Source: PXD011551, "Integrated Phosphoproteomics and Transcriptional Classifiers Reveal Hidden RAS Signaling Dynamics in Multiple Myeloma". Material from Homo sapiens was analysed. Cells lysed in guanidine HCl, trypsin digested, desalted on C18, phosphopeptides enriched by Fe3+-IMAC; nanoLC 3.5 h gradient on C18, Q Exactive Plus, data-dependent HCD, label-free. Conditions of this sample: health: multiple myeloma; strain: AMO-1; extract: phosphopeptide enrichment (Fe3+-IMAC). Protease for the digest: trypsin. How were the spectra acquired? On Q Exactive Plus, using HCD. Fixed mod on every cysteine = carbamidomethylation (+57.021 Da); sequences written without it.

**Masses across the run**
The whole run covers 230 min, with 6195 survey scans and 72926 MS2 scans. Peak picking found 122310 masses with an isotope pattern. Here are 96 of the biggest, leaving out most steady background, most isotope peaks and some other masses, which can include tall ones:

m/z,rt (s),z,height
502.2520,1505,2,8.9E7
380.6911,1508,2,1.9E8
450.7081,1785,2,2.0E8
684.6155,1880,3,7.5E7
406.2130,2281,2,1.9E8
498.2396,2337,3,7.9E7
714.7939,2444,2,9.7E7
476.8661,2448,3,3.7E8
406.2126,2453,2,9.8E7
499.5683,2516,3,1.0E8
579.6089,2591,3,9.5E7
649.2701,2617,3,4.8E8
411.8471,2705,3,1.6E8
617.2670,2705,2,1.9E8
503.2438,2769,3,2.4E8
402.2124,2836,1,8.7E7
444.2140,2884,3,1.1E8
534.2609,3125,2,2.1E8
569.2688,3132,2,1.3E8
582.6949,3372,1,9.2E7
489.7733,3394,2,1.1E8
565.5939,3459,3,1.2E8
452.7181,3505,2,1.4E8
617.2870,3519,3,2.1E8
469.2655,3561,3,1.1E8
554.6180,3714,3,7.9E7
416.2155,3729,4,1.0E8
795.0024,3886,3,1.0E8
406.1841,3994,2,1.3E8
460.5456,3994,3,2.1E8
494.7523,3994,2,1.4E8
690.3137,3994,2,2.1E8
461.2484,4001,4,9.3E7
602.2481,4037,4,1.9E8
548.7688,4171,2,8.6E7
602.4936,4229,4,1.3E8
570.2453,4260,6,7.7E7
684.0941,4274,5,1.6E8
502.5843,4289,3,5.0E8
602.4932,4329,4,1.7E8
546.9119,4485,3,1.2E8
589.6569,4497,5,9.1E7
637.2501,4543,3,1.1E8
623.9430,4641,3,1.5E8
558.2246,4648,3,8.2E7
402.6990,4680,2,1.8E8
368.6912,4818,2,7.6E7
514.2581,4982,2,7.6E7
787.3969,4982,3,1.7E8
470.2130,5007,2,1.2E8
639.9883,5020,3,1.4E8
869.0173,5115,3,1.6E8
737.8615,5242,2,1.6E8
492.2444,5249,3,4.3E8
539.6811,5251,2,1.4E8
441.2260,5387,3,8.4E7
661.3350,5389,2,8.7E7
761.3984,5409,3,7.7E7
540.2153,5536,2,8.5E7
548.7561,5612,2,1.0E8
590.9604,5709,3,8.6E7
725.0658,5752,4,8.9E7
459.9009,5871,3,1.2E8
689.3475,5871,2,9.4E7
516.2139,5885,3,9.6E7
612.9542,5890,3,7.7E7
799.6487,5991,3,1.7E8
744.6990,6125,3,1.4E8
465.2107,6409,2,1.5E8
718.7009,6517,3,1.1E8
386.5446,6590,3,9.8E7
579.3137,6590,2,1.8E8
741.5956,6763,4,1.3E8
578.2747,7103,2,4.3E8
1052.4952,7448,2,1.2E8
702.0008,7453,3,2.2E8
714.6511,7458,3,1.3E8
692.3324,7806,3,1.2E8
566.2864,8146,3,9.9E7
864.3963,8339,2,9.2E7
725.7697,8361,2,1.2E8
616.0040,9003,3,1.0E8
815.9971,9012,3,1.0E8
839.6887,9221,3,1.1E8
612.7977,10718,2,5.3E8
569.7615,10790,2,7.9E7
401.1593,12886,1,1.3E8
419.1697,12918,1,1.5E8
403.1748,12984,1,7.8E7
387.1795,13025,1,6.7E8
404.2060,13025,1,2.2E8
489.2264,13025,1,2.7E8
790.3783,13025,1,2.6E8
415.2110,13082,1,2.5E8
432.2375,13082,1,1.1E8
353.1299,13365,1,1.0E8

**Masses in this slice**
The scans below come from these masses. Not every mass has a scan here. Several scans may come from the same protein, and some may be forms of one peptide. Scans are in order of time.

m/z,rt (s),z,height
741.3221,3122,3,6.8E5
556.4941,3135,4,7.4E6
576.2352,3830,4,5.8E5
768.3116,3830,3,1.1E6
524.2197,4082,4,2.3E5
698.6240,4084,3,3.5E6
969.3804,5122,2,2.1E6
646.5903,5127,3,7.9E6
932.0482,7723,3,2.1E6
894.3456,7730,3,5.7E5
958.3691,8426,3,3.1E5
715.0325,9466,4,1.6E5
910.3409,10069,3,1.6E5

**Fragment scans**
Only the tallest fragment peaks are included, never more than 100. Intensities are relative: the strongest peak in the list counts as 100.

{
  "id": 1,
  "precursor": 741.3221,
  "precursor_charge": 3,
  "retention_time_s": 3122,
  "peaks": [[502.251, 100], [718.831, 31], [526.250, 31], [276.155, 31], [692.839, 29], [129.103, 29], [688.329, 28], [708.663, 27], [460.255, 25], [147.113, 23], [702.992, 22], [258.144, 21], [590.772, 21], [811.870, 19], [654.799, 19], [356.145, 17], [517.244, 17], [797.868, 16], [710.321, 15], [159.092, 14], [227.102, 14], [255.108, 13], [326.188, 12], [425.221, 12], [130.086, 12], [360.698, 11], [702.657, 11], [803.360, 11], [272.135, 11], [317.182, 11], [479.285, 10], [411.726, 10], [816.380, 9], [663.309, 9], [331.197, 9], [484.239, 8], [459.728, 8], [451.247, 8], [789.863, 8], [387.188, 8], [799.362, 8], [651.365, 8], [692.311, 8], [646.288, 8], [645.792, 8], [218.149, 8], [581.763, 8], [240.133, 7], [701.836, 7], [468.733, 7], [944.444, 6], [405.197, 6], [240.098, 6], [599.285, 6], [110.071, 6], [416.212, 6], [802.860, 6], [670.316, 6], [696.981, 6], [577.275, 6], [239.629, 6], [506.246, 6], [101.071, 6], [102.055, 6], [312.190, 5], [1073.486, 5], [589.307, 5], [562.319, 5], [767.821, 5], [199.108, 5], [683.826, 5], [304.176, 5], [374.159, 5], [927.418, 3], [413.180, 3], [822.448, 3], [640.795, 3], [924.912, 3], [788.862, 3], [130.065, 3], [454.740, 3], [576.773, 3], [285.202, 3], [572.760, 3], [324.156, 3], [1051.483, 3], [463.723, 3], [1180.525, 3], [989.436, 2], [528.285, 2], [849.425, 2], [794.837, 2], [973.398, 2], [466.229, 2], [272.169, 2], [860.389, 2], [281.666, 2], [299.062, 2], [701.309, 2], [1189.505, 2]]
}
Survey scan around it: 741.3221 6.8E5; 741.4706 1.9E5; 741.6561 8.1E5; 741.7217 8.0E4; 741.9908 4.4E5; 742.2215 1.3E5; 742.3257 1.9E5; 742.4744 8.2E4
Call: KRGHTAS[Phospho]ESDEQQWPEEK, probability 85%; alternatively KRGHT[Phospho]ASESDEQQWPEEK, probability 15%
The fragments leave the site open.
Fragments explained for the leading candidate: 101.071 [Q immonium] | 102.055 [E immonium] | 110.071 [H immonium] | 129.103 [y1-H2O] | 130.086 [y1-NH3] | 147.113 [y1] | 159.092 [W immonium] | 199.108 [internal-PE-CO] | 227.102 [internal-PE] | 258.144 [y2-H2O] | 276.155 [y2] | 281.666 [b5-H2O^2+] | 285.202 [b2] | 317.182 [b6-H2O^2+] | 326.188 [b6^2+] | 356.145 [internal-PEE] | 360.698 [b7-H3PO4^2+] | 387.188 [y3-H2O] | 405.197 [y3] | 413.180 [internal-WPE] | 425.221 [b8-H3PO4^2+] | 463.723 [y7-H2O^2+] | 468.733 [b9-H3PO4^2+] | 479.285 [b4] | 484.239 [y4-H2O] | 502.251 [y4] | 526.250 [b10-H3PO4^2+] | 562.319 [b5-H2O] | 590.772 [b11-H3PO4^2+] | 651.365 [b6] | 654.799 [b12-H3PO4^2+] | 670.316 [y5-H2O] | 688.329 [y5] | 708.663 [precursor-H3PO4^3+] | 718.831 [b13-H3PO4^2+] | 767.821 [b13^2+] | 799.362 [y6-NH3] | 811.870 [b14-H3PO4^2+] | 816.380 [y6] | 849.425 [b8-H3PO4] | 860.389 [b15-H3PO4^2+] | 924.912 [b16-H3PO4^2+] | 927.418 [y7-NH3] | 944.444 [y7] | 989.436 [b17-H3PO4^2+] | 1051.483 [b10-H3PO4] | 1073.486 [y8] | 1180.525 [b11-H3PO4]

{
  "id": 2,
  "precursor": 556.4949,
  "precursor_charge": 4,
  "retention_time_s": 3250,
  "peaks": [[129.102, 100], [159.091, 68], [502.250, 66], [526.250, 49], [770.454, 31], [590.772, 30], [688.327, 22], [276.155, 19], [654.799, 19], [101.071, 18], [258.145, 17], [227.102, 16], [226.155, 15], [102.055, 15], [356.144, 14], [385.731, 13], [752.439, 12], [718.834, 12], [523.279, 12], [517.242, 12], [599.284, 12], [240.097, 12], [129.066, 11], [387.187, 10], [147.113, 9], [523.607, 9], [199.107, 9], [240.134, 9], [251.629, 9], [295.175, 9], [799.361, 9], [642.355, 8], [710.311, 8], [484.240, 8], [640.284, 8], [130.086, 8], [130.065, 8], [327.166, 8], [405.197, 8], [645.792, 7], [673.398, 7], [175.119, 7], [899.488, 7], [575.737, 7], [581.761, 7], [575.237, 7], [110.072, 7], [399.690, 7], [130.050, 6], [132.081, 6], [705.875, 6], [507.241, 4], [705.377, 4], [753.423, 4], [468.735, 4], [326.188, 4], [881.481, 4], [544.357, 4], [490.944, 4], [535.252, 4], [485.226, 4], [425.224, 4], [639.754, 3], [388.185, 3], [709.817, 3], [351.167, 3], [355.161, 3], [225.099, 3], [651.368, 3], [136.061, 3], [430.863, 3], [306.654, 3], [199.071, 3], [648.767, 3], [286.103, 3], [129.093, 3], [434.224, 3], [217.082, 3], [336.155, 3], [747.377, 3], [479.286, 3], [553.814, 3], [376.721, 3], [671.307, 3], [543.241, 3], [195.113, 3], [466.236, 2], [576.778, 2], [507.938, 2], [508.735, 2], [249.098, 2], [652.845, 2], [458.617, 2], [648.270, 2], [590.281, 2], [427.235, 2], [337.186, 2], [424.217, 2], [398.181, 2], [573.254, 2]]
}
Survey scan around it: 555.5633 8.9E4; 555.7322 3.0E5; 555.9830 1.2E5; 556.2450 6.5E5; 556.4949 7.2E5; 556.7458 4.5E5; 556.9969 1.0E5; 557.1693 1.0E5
Call: KRGHTASES[Phospho]DEQQWPEEK selected as M+1, probability 55%; alternatively KRGHTAS[Phospho]ESDEQQWPEEK selected as M+1, probability 45%
The fragments leave the site open.
Fragments explained for the leading candidate: 101.071 [Q immonium] | 102.055 [E immonium] | 110.072 [H immonium] | 129.102 [y1-H2O] | 130.086 [y1-NH3] | 147.113 [y1] | 159.091 [W immonium] | 199.071 [internal-SE-H2O] | 199.107 [internal-PE-CO] | 217.082 [internal-SE] | 227.102 [internal-PE] | 251.629 [y4^2+] | 258.145 [y2-H2O] | 276.155 [y2] | 326.188 [b6^2+] | 336.155 [y5-NH3^2+] | 356.144 [internal-PEE] | 387.187 [y3-H2O] | 399.690 [y6-H2O^2+] | 405.197 [y3] | 425.224 [b8-H2O^2+] | 434.224 [b8^2+] | 468.735 [b9-H3PO4^2+] | 479.286 [b4] | 484.240 [y4-H2O] | 485.226 [y4-NH3] | 502.250 [y4] | 526.250 [b10-H3PO4^2+] | 575.237 [b10^2+] | 575.737 [b10^2+ M+1] | 590.772 [b11-H3PO4^2+] | 639.754 [b11^2+] | 651.368 [b6] | 654.799 [b12-H3PO4^2+] | 671.307 [y5-NH3] | 688.327 [y5] | 718.834 [b13-H3PO4^2+] | 799.361 [y6-NH3]

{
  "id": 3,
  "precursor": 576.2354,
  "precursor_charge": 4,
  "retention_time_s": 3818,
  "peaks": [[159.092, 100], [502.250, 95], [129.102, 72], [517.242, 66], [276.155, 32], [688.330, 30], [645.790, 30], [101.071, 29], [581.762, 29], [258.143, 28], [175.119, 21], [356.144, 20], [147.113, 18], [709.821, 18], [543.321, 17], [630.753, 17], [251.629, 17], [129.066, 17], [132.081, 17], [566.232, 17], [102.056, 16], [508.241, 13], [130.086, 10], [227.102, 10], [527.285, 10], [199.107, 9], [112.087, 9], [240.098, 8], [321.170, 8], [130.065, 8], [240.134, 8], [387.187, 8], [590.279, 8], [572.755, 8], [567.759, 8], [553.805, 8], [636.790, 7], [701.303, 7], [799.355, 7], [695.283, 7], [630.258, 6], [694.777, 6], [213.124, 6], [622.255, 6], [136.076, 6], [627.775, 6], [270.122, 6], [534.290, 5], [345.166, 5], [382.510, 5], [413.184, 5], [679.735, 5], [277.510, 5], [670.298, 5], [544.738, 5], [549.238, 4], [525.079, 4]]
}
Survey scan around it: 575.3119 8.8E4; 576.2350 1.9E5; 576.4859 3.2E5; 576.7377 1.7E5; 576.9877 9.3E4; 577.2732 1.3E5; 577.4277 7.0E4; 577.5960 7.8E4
Call: KRGHTAS[Phospho]ES[Phospho]DEQQWPEEK, probability 50%; alternatively KRGHT[Phospho]AS[Phospho]ESDEQQWPEEK, probability 20%; alternatively KRGHT[Phospho]ASES[Phospho]DEQQWPEEK, probability 15%
The fragments leave the site open.
Fragments explained for the leading candidate: 101.071 [Q immonium] | 102.056 [E immonium] | 112.087 [R-NH3 immonium] | 129.102 [y1-H2O] | 130.086 [y1-NH3] | 147.113 [y1] | 159.092 [W immonium] | 199.107 [internal-PE-CO] | 227.102 [internal-PE] | 251.629 [y4^2+] | 258.143 [y2-H2O] | 276.155 [y2] | 356.144 [internal-PEE] | 387.187 [y3-H2O] | 413.184 [internal-WPE] | 502.250 [y4] | 566.232 [b10-H3PO4^2+] | 630.753 [b11-H3PO4^2+] | 679.735 [b11^2+] | 688.330 [y5] | 694.777 [b12-H3PO4^2+] | 695.283 [b12-H3PO4^2+ M+1] | 799.355 [y6-NH3]

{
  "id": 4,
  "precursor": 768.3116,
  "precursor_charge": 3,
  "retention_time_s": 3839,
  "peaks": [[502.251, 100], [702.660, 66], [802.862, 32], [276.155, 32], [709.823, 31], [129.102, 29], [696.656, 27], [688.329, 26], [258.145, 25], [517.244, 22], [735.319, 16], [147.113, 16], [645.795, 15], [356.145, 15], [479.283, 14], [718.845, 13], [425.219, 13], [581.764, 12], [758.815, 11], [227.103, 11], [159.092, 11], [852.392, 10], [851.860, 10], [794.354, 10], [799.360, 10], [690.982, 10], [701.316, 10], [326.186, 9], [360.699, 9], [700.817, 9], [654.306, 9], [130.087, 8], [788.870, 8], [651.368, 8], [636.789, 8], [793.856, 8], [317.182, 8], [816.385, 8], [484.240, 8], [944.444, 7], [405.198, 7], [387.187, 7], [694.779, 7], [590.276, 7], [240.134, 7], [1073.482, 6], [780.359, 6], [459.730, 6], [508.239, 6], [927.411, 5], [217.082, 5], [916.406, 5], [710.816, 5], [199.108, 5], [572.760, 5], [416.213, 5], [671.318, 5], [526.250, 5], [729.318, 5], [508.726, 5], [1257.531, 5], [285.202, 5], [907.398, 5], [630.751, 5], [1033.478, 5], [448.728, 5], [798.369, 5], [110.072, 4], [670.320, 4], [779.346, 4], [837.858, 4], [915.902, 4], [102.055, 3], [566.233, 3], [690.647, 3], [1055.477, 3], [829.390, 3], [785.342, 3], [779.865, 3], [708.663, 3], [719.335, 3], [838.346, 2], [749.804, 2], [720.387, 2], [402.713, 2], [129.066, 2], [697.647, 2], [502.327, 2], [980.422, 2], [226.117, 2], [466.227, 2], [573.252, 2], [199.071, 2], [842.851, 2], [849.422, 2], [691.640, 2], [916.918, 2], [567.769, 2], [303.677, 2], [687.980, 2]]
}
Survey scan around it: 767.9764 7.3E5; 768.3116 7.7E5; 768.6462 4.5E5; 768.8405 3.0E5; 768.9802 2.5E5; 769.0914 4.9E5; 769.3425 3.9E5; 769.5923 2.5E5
Call: KRGHTAS[Phospho]ES[Phospho]DEQQWPEEK selected as M+1, probability 95%
Peaks accounted for: 102.055 [E immonium] | 110.072 [H immonium] | 129.102 [y1-H2O] | 130.087 [y1-NH3] | 147.113 [y1] | 159.092 [W immonium] | 199.108 [internal-PE-CO] | 227.103 [internal-PE] | 258.145 [y2-H2O] | 276.155 [y2] | 285.202 [b2] | 317.182 [b6-H2O^2+] | 326.186 [b6^2+] | 356.145 [internal-PEE] | 360.699 [b7-H3PO4^2+] | 387.187 [y3-H2O] | 405.198 [y3] | 425.219 [b8-H3PO4^2+] | 479.283 [b4] | 484.240 [y4-H2O] | 502.251 [y4] | 566.233 [b10-H3PO4^2+] | 630.751 [b11-H3PO4^2+] | 651.368 [b6] | 670.320 [y5-H2O] | 671.318 [y5-H2O M+1] | 688.329 [y5] | 694.779 [b12-H3PO4^2+] | 720.387 [b7-H3PO4] | 735.319 [precursor-H3PO4^3+] | 758.815 [b13-H3PO4^2+] | 798.369 [y6-H2O] | 799.360 [y6-NH3] | 816.385 [y6] | 849.422 [b8-H3PO4] | 851.860 [b14-H3PO4^2+] | 927.411 [y7-NH3] | 944.444 [y7] | 1055.477 [y8-H2O] | 1073.482 [y8] | 1257.531 [y10-H3PO4]

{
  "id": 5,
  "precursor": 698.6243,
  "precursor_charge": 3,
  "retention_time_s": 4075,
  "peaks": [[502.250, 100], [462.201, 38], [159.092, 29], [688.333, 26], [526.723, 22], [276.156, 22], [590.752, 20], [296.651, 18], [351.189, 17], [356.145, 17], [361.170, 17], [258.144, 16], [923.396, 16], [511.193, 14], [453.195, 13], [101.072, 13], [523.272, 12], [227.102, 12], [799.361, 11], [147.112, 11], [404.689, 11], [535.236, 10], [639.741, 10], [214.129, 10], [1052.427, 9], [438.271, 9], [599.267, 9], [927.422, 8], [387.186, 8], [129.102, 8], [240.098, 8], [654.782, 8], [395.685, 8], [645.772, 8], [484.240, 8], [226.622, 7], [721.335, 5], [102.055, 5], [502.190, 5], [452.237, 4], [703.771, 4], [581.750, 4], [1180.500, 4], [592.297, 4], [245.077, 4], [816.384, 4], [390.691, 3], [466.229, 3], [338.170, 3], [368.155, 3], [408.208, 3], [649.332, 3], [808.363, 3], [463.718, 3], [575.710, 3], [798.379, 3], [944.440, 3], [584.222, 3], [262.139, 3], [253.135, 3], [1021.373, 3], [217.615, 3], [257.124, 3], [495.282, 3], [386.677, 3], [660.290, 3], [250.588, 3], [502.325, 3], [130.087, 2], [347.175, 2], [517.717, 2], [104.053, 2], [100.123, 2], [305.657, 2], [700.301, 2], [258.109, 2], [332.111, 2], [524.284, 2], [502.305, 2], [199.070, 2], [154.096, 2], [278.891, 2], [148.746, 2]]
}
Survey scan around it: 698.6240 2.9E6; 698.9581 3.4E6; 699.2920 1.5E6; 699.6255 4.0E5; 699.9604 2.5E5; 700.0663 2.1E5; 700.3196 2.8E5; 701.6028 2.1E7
Compared with scan 1, this peptide measures about 128.09 Da lighter. Shared peaks include scan 1's y1, y2, y4, y5, y6 and y7. Moved by the same mass, divided by the ion's charge: that scan's b4 to 351.189 (b3 here), b6 to 523.272 (b5 here), b6^2+ to 262.139 (b5^2+ here), b13^2+ to 703.771 (b12^2+ here).
Call: RGHTAS[Phospho]ESDEQQWPEEK, probability 95%
Peaks accounted for: 101.072 [Q immonium] | 102.055 [E immonium] | 129.102 [y1-H2O] | 130.087 [y1-NH3] | 147.112 [y1] | 159.092 [W immonium] | 214.129 [b2] | 217.615 [b4-H2O^2+] | 226.622 [b4^2+] | 227.102 [internal-PE] | 240.098 [internal-EQ-H2O] | 245.077 [internal-DE] | 253.135 [b5-H2O^2+] | 257.124 [internal-QQ] | 258.109 [internal-EQ] | 258.144 [y2-H2O] | 262.139 [b5^2+] | 276.156 [y2] | 296.651 [b6-H3PO4^2+] | 332.111 [internal-ESD] | 351.189 [b3] | 356.145 [internal-PEE] | 361.170 [b7-H3PO4^2+] | 387.186 [y3-H2O] | 404.689 [b8-H3PO4^2+] | 452.237 [b4] | 462.201 [b9-H3PO4^2+] | 463.718 [y7-H2O^2+] | 484.240 [y4-H2O] | 502.190 [b9-H2O^2+] | 502.250 [y4] | 511.193 [b9^2+] | 523.272 [b5] | 526.723 [b10-H3PO4^2+] | 575.710 [b10^2+] | 590.752 [b11-H3PO4^2+] | 592.297 [b6-H3PO4] | 639.741 [b11^2+] | 654.782 [b12-H3PO4^2+] | 688.333 [y5] | 703.771 [b12^2+] | 721.335 [b7-H3PO4] | 798.379 [y6-H2O] | 799.361 [y6-NH3] | 808.363 [b8-H3PO4] | 816.384 [y6] | 923.396 [b9-H3PO4] | 927.422 [y7-NH3] | 944.440 [y7] | 1021.373 [b9] | 1052.427 [b10-H3PO4] | 1180.500 [b11-H3PO4]

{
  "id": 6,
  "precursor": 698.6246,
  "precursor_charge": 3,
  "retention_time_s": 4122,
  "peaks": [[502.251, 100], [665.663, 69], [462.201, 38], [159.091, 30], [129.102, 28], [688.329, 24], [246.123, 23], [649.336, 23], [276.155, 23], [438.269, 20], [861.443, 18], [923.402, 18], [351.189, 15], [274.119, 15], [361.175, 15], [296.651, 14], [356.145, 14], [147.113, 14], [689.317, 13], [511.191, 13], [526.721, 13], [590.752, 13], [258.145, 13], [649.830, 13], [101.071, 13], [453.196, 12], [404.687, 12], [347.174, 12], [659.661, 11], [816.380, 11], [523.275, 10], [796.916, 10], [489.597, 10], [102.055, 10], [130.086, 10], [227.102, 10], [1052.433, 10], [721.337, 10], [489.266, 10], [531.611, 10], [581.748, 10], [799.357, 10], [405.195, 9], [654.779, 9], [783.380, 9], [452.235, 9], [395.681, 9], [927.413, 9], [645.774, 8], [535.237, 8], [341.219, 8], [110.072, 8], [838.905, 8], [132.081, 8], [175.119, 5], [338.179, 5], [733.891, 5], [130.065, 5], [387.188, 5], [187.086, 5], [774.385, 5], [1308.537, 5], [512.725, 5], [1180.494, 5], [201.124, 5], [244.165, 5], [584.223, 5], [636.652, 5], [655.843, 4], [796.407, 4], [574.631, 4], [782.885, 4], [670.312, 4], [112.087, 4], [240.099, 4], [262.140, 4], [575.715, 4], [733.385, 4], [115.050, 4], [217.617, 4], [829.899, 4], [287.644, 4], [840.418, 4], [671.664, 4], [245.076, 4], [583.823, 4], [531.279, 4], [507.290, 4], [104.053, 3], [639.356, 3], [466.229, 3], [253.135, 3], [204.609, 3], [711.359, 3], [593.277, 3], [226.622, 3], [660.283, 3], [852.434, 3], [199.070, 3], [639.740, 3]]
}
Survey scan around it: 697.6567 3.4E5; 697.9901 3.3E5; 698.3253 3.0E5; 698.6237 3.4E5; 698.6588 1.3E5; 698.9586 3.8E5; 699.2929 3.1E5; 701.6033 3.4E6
The same precursor as scan 5. Shared peaks include scan 5's b9^2+, b10^2+, b11^2+, y1, y2, y4, y5 and y6.
Call: RGHTAS[Phospho]ESDEQQWPEEK, probability 90%; alternatively RGHTASES[Phospho]DEQQWPEEK, probability 5%
The fragments leave the site open.
Fragments explained for the leading candidate: 101.071 [Q immonium] | 102.055 [E immonium] | 110.072 [H immonium] | 112.087 [R-NH3 immonium] | 129.102 [y1-H2O] | 130.086 [y1-NH3] | 147.113 [y1] | 159.091 [W immonium] | 217.617 [b4-H2O^2+] | 226.622 [b4^2+] | 227.102 [internal-PE] | 245.076 [internal-DE] | 253.135 [b5-H2O^2+] | 258.145 [y2-H2O] | 262.140 [b5^2+] | 276.155 [y2] | 296.651 [b6-H3PO4^2+] | 351.189 [b3] | 356.145 [internal-PEE] | 361.175 [b7-H3PO4^2+] | 387.188 [y3-H2O] | 404.687 [b8-H3PO4^2+] | 405.195 [y3] | 452.235 [b4] | 462.201 [b9-H3PO4^2+] | 502.251 [y4] | 511.191 [b9^2+] | 523.275 [b5] | 526.721 [b10-H3PO4^2+] | 575.715 [b10^2+] | 590.752 [b11-H3PO4^2+] | 639.740 [b11^2+] | 654.779 [b12-H3PO4^2+] | 670.312 [y5-H2O] | 688.329 [y5] | 721.337 [b7-H3PO4] | 799.357 [y6-NH3] | 816.380 [y6] | 923.402 [b9-H3PO4] | 927.413 [y7-NH3] | 1052.433 [b10-H3PO4] | 1180.494 [b11-H3PO4]

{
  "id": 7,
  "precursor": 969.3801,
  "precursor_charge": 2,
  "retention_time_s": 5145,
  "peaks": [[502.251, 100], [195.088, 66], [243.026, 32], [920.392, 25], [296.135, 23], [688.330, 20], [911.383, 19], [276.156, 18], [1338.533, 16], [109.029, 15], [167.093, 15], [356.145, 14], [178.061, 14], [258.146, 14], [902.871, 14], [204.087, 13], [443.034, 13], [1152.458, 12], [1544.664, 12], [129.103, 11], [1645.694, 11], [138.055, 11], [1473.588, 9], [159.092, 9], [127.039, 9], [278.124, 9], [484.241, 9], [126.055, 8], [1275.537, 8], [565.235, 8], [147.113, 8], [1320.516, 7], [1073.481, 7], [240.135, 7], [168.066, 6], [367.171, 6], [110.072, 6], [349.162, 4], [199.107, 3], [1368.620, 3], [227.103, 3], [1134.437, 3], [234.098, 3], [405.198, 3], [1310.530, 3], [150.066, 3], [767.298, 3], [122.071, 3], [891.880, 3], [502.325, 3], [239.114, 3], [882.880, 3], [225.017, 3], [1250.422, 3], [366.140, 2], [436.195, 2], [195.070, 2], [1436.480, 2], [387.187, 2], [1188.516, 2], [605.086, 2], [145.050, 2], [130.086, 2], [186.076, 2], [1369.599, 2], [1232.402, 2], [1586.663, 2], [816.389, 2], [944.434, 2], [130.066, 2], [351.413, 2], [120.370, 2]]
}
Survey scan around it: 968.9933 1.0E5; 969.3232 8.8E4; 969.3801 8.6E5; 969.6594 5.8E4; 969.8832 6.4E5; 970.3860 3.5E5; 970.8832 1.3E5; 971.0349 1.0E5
Relative to scan 5, this peptide measures about 156.11 Da lighter. The peaks in common include that scan's y1, y2, y4, y5 and y6. Moved by the same mass: that scan's b3 to 195.088 (b2 here), b4 to 296.135 (b3 here), b5 to 367.171 (b4 here).
Call: GHTAS[Phospho]ESDEQQWPEEK, probability 95%
Peaks accounted for: 110.072 [H immonium] | 129.103 [y1-H2O] | 130.086 [y1-NH3] | 147.113 [y1] | 159.092 [W immonium] | 167.093 [a2] | 195.088 [b2] | 199.107 [internal-PE-CO] | 227.103 [internal-PE] | 239.114 [internal-HT] | 258.146 [y2-H2O] | 276.156 [y2] | 278.124 [b3-H2O] | 296.135 [b3] | 349.162 [b4-H2O] | 356.145 [internal-PEE] | 367.171 [b4] | 387.187 [y3-H2O] | 405.198 [y3] | 436.195 [b5-H3PO4] | 484.241 [y4-H2O] | 502.251 [y4] | 565.235 [b6-H3PO4] | 688.330 [y5] | 816.389 [y6] | 891.880 [y15-H3PO4^2+] | 920.392 [precursor-H3PO4^2+] | 1073.481 [y8] | 1152.458 [b11-H3PO4] | 1188.516 [y9] | 1250.422 [b11] | 1275.537 [y10] | 1338.533 [b12-H3PO4] | 1544.664 [y13-H3PO4] | 1645.694 [y14-H3PO4]

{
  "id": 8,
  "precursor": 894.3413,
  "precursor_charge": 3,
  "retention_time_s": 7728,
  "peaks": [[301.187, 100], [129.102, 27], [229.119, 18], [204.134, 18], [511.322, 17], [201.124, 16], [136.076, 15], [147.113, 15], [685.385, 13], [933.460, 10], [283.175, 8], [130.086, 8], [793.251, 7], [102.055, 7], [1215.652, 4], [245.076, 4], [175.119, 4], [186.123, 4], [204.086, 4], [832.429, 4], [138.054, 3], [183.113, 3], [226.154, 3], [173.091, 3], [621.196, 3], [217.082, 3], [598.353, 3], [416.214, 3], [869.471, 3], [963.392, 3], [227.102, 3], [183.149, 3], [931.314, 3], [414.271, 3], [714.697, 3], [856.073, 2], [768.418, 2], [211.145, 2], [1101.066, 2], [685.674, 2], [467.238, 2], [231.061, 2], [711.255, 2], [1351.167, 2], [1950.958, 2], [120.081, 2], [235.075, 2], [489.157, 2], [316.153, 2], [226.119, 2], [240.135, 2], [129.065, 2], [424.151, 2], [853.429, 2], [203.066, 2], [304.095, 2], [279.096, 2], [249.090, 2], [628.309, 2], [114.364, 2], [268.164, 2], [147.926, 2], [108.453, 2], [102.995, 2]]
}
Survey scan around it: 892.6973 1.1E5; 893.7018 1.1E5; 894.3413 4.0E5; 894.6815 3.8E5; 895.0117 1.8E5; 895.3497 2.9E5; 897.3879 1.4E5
Call: LDSSEM[Oxidation]DHS[Phospho]ENEDYTM[Oxidation]SSPLPGK, probability 45%; alternatively LDSS[Phospho]EM[Oxidation]DHSENEDYTM[Oxidation]SSPLPGK, probability 40%; alternatively LDS[Phospho]SEM[Oxidation]DHSENEDYTM[Oxidation]SSPLPGK, probability 5%
The fragments leave the site open.
Fragments explained for the leading candidate: 102.055 [E immonium] | 129.102 [y1-H2O] | 130.086 [y1-NH3] | 136.076 [Y immonium] | 147.113 [y1] | 183.149 [internal-PL-CO] | 186.123 [y2-H2O] | 201.124 [a2] | 203.066 [internal-DS] | 204.134 [y2] | 211.145 [internal-PL] | 217.082 [internal-SE] | 229.119 [b2] | 235.075 [internal-M[Oxidation]S] | 245.076 [internal-ED] | 249.090 [internal-TM[Oxidation]] | 268.164 [internal-LPG] | 279.096 [internal-DY] | 283.175 [y3-H2O] | 301.187 [y3] | 316.153 [b3] | 414.271 [y4] | 467.238 [y9^2+] | 511.322 [y5] | 598.353 [y6] | 685.385 [y7] | 793.251 [b13^2+] | 832.429 [y8] | 869.471 [y9-CH4SO] | 933.460 [y9]

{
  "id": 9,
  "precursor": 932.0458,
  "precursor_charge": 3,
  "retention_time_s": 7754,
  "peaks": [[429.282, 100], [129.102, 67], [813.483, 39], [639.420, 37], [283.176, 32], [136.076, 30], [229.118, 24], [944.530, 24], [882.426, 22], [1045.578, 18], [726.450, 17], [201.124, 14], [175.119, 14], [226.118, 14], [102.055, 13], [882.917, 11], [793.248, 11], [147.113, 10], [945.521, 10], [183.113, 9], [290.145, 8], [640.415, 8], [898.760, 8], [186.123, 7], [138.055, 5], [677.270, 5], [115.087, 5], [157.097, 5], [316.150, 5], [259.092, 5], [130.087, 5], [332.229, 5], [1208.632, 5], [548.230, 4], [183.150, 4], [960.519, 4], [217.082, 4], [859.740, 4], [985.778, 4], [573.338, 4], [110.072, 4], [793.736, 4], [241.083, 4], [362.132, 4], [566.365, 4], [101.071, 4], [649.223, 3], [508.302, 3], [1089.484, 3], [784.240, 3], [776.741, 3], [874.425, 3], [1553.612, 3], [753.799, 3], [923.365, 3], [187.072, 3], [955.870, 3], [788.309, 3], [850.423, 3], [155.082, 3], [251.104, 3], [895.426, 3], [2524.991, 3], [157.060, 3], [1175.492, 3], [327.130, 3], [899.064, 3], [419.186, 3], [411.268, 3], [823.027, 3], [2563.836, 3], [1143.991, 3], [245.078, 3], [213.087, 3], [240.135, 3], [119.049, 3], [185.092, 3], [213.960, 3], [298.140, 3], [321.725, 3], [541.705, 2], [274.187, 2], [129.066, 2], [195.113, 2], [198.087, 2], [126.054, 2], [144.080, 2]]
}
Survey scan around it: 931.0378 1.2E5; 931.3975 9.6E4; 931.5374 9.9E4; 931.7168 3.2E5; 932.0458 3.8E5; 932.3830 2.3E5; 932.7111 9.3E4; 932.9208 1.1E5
Call: LDSSEM[Oxidation]DHS[Phospho]ENEDYTMSSPLPGKK selected as M+1, probability 85%; alternatively LDSS[Phospho]EM[Oxidation]DHSENEDYTMSSPLPGKK selected as M+1, probability 10%
The fragments leave the site open.
Fragments explained for the leading candidate: 102.055 [E immonium] | 110.072 [H immonium] | 129.102 [y1-H2O] | 130.087 [y1-NH3] | 136.076 [Y immonium] | 147.113 [y1] | 155.082 [internal-PG] | 157.097 [internal-SP-CO] | 185.092 [internal-SP] | 186.123 [internal-GK] | 201.124 [a2] | 217.082 [internal-SE] | 229.118 [b2] | 245.078 [internal-ED] | 283.176 [internal-PGK] | 298.140 [b3-H2O] | 316.150 [b3] | 332.229 [y3] | 411.268 [y4-H2O] | 429.282 [y4] | 639.420 [y6] | 726.450 [y7] | 784.240 [b13-H2O^2+] | 793.248 [b13^2+] | 813.483 [y8] | 882.917 [y16-H3PO4^2+] | 944.530 [y9] | 1045.578 [y10] | 1208.632 [y11]

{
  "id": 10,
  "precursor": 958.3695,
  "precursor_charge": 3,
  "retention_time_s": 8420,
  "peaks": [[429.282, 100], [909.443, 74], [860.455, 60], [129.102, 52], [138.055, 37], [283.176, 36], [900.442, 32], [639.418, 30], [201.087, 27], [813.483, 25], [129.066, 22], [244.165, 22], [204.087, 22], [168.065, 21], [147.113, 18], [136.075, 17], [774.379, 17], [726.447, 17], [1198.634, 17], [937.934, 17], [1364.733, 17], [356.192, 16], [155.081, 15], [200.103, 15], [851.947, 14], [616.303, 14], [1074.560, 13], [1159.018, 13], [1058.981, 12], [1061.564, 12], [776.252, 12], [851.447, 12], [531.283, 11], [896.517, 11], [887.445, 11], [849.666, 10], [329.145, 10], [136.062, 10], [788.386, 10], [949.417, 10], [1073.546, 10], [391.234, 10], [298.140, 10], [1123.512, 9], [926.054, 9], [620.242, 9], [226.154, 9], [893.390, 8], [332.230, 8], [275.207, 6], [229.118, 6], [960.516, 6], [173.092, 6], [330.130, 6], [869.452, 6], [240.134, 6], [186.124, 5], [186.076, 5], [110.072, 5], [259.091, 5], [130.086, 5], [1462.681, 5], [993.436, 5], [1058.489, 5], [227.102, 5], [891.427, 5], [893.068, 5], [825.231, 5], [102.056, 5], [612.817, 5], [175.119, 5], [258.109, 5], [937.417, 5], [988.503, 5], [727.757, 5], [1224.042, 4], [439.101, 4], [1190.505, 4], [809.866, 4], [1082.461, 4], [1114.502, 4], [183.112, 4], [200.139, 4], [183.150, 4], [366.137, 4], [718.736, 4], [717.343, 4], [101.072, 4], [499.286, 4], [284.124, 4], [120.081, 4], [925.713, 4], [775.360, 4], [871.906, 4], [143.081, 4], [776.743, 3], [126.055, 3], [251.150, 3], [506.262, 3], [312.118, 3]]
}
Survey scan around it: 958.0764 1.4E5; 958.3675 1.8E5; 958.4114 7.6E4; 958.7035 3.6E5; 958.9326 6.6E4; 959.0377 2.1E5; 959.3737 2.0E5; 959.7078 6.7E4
Call: LDS[Phospho]SEMDHS[Phospho]ENEDYTM[Oxidation]SSPLPGKK, probability 70%; alternatively LDS[Phospho]S[Phospho]EMDHSENEDYTM[Oxidation]SSPLPGKK, probability 20%; alternatively LDSS[Phospho]EMDHS[Phospho]ENEDYTM[Oxidation]SSPLPGKK, probability 5%
The fragments leave the site open.
Fragments explained for the leading candidate: 102.056 [E immonium] | 110.072 [H immonium] | 129.102 [y1-H2O] | 130.086 [y1-NH3] | 136.075 [Y immonium] | 147.113 [y1] | 229.118 [b2] | 275.207 [y2] | 283.176 [internal-PGK] | 298.140 [b3-H3PO4] | 332.230 [y3] | 429.282 [y4] | 499.286 [y10-CH4SO^2+] | 531.283 [y10^2+] | 612.817 [y11^2+] | 639.418 [y6] | 718.736 [b12-H3PO4^2+] | 726.447 [y7] | 776.252 [b13-H3PO4^2+] | 813.483 [y8] | 825.231 [b13^2+] | 896.517 [y9-CH4SO] | 925.713 [precursor-H3PO4^3+] | 926.054 [precursor-H3PO4^3+ M+1] | 960.516 [y9] | 1061.564 [y10] | 1082.461 [y19-H3PO4^2+] | 1190.505 [y21-H3PO4^2+]

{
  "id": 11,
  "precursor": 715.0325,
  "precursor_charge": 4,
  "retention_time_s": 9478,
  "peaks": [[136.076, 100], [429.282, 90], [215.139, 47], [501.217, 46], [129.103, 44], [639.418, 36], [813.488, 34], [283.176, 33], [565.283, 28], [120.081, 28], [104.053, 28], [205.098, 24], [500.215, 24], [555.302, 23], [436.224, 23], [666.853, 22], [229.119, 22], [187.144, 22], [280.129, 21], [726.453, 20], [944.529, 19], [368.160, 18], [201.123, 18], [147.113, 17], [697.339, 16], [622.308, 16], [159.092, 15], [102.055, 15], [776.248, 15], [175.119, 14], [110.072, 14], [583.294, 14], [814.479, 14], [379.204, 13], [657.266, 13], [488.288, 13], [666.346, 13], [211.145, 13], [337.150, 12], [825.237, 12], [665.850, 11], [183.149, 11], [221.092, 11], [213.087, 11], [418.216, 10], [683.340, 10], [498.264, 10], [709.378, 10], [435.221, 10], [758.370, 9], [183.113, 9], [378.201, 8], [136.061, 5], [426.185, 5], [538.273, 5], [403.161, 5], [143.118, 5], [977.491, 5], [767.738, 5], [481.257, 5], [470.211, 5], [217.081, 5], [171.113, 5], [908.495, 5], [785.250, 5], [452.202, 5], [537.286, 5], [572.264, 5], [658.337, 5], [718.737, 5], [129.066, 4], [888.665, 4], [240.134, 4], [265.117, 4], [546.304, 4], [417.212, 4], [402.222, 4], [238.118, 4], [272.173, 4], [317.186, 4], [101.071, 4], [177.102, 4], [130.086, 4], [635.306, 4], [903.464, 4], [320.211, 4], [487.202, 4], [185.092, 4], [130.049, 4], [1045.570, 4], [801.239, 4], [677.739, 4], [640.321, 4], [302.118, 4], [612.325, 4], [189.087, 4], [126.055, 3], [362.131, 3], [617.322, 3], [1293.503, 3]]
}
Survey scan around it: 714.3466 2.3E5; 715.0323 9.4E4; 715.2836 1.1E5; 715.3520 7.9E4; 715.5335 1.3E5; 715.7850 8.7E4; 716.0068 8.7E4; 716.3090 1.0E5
Call: LDSS[Phospho]EMDHS[Phospho]ENEDYTMSSPLPGKK, probability 35%; alternatively LDS[Phospho]SEMDHS[Phospho]ENEDYTMSSPLPGKK, probability 30%; alternatively LDS[Phospho]S[Phospho]EMDHSENEDYTMSSPLPGKK, probability 20%; alternatively none of these, probability 15%
The fragments leave the site open.
Fragments explained for the leading candidate: 102.055 [E immonium] | 104.053 [M immonium] | 110.072 [H immonium] | 129.103 [y1-H2O] | 130.086 [y1-NH3] | 136.076 [Y immonium] | 147.113 [y1] | 201.123 [a2] | 229.119 [b2] | 283.176 [internal-PGK] | 320.211 [y6^2+] | 429.282 [y4] | 639.418 [y6] | 718.737 [b12-H3PO4^2+] | 726.453 [y7] | 767.738 [b12^2+] | 776.248 [b13-H3PO4^2+] | 813.488 [y8] | 825.237 [b13^2+] | 944.529 [y9] | 1045.570 [y10]

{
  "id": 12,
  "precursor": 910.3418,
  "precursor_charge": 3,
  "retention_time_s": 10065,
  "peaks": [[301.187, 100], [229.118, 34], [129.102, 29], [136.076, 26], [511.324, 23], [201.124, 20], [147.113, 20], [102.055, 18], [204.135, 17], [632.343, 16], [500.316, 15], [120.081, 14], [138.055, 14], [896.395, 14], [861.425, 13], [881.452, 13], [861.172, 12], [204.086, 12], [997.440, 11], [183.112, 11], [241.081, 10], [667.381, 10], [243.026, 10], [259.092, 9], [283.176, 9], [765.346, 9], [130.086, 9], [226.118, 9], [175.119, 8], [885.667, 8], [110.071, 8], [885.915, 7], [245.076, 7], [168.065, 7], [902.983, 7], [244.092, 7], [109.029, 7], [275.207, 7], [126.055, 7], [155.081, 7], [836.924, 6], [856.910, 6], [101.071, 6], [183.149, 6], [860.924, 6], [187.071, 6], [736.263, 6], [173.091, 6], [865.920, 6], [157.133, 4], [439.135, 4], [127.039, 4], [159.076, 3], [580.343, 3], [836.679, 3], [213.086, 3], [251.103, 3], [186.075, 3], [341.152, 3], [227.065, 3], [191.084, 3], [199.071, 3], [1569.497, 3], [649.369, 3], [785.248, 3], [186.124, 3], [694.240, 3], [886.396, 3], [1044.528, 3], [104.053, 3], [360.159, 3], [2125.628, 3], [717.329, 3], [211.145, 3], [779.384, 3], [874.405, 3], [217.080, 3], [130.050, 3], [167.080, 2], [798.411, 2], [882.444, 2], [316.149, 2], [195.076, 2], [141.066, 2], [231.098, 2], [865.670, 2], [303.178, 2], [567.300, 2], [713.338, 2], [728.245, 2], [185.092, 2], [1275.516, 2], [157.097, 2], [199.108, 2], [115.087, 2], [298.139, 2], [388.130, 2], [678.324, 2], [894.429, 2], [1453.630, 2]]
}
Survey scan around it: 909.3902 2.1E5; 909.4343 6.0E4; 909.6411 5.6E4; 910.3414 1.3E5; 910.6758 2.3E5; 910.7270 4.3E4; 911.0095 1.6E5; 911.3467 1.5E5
Call: LDSSEMDHS[Phospho]ENEDYTMSS[Phospho]PLPGK, probability 50%; alternatively LDSS[Phospho]EMDHSENEDYTMSS[Phospho]PLPGK, probability 40%; alternatively LDS[Phospho]SEMDHSENEDYTMSS[Phospho]PLPGK, probability 5%
The fragments leave the site open.
Fragments explained for the leading candidate: 102.055 [E immonium] | 104.053 [M immonium] | 110.071 [H immonium] | 129.102 [y1-H2O] | 130.086 [y1-NH3] | 136.076 [Y immonium] | 147.113 [y1] | 155.081 [internal-PG] | 183.149 [internal-PL-CO] | 186.124 [y2-H2O] | 199.071 [internal-SE-H2O] | 201.124 [a2] | 204.135 [y2] | 211.145 [internal-PL] | 217.080 [internal-SE] | 227.065 [internal-ED-H2O] | 229.118 [b2] | 244.092 [internal-EN] | 245.076 [internal-ED] | 283.176 [y3-H2O] | 298.139 [b3-H2O] | 301.187 [y3] | 316.149 [b3] | 511.324 [y5] | 580.343 [y6-H3PO4] | 667.381 [y7-H3PO4] | 678.324 [y6] | 736.263 [b13-H3PO4^2+] | 765.346 [y7] | 785.248 [b13^2+] | 798.411 [y8-H3PO4] | 896.395 [y8] | 997.440 [y9] | 1275.516 [y11] | 1569.497 [b13]

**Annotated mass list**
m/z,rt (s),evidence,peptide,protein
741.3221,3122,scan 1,KRGHTAS[Phospho]ESDEQQWPEEK (site uncertain),PDS5B
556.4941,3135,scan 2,KRGHTASES[Phospho]DEQQWPEEK selected as M+1 (site uncertain),PDS5B
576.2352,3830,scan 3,KRGHTAS[Phospho]ES[Phospho]DEQQWPEEK (site uncertain),PDS5B
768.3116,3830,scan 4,KRGHTAS[Phospho]ES[Phospho]DEQQWPEEK selected as M+1,PDS5B
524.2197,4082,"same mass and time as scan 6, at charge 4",RGHTAS[Phospho]ESDEQQWPEEK (site uncertain),PDS5B
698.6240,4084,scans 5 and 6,RGHTAS[Phospho]ESDEQQWPEEK,PDS5B
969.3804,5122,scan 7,GHTAS[Phospho]ESDEQQWPEEK,PDS5B
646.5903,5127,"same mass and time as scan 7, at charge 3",GHTAS[Phospho]ESDEQQWPEEK,PDS5B
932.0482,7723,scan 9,LDSSEM[Oxidation]DHS[Phospho]ENEDYTMSSPLPGKK selected as M+1 (site uncertain),PDS5B
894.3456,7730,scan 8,LDSSEM[Oxidation]DHS[Phospho]ENEDYTM[Oxidation]SSPLPGK (site uncertain),PDS5B
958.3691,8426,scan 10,LDS[Phospho]SEMDHS[Phospho]ENEDYTM[Oxidation]SSPLPGKK (site uncertain),PDS5B
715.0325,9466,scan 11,LDSS[Phospho]EMDHS[Phospho]ENEDYTMSSPLPGKK (site uncertain),PDS5B
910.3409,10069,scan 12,LDSSEMDHS[Phospho]ENEDYTMSS[Phospho]PLPGK (site uncertain),PDS5B

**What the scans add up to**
- Scans 1, 2, 3, 4, 5, 6, 7, 8, 9, 10, 11 and 12: 5 peptides of Sister chromatid cohesion protein PDS5 homolog B (PDS5B, Q9NTI5). These scans cover residues 1174-1197 and 1251-1268 of its 1447 residues.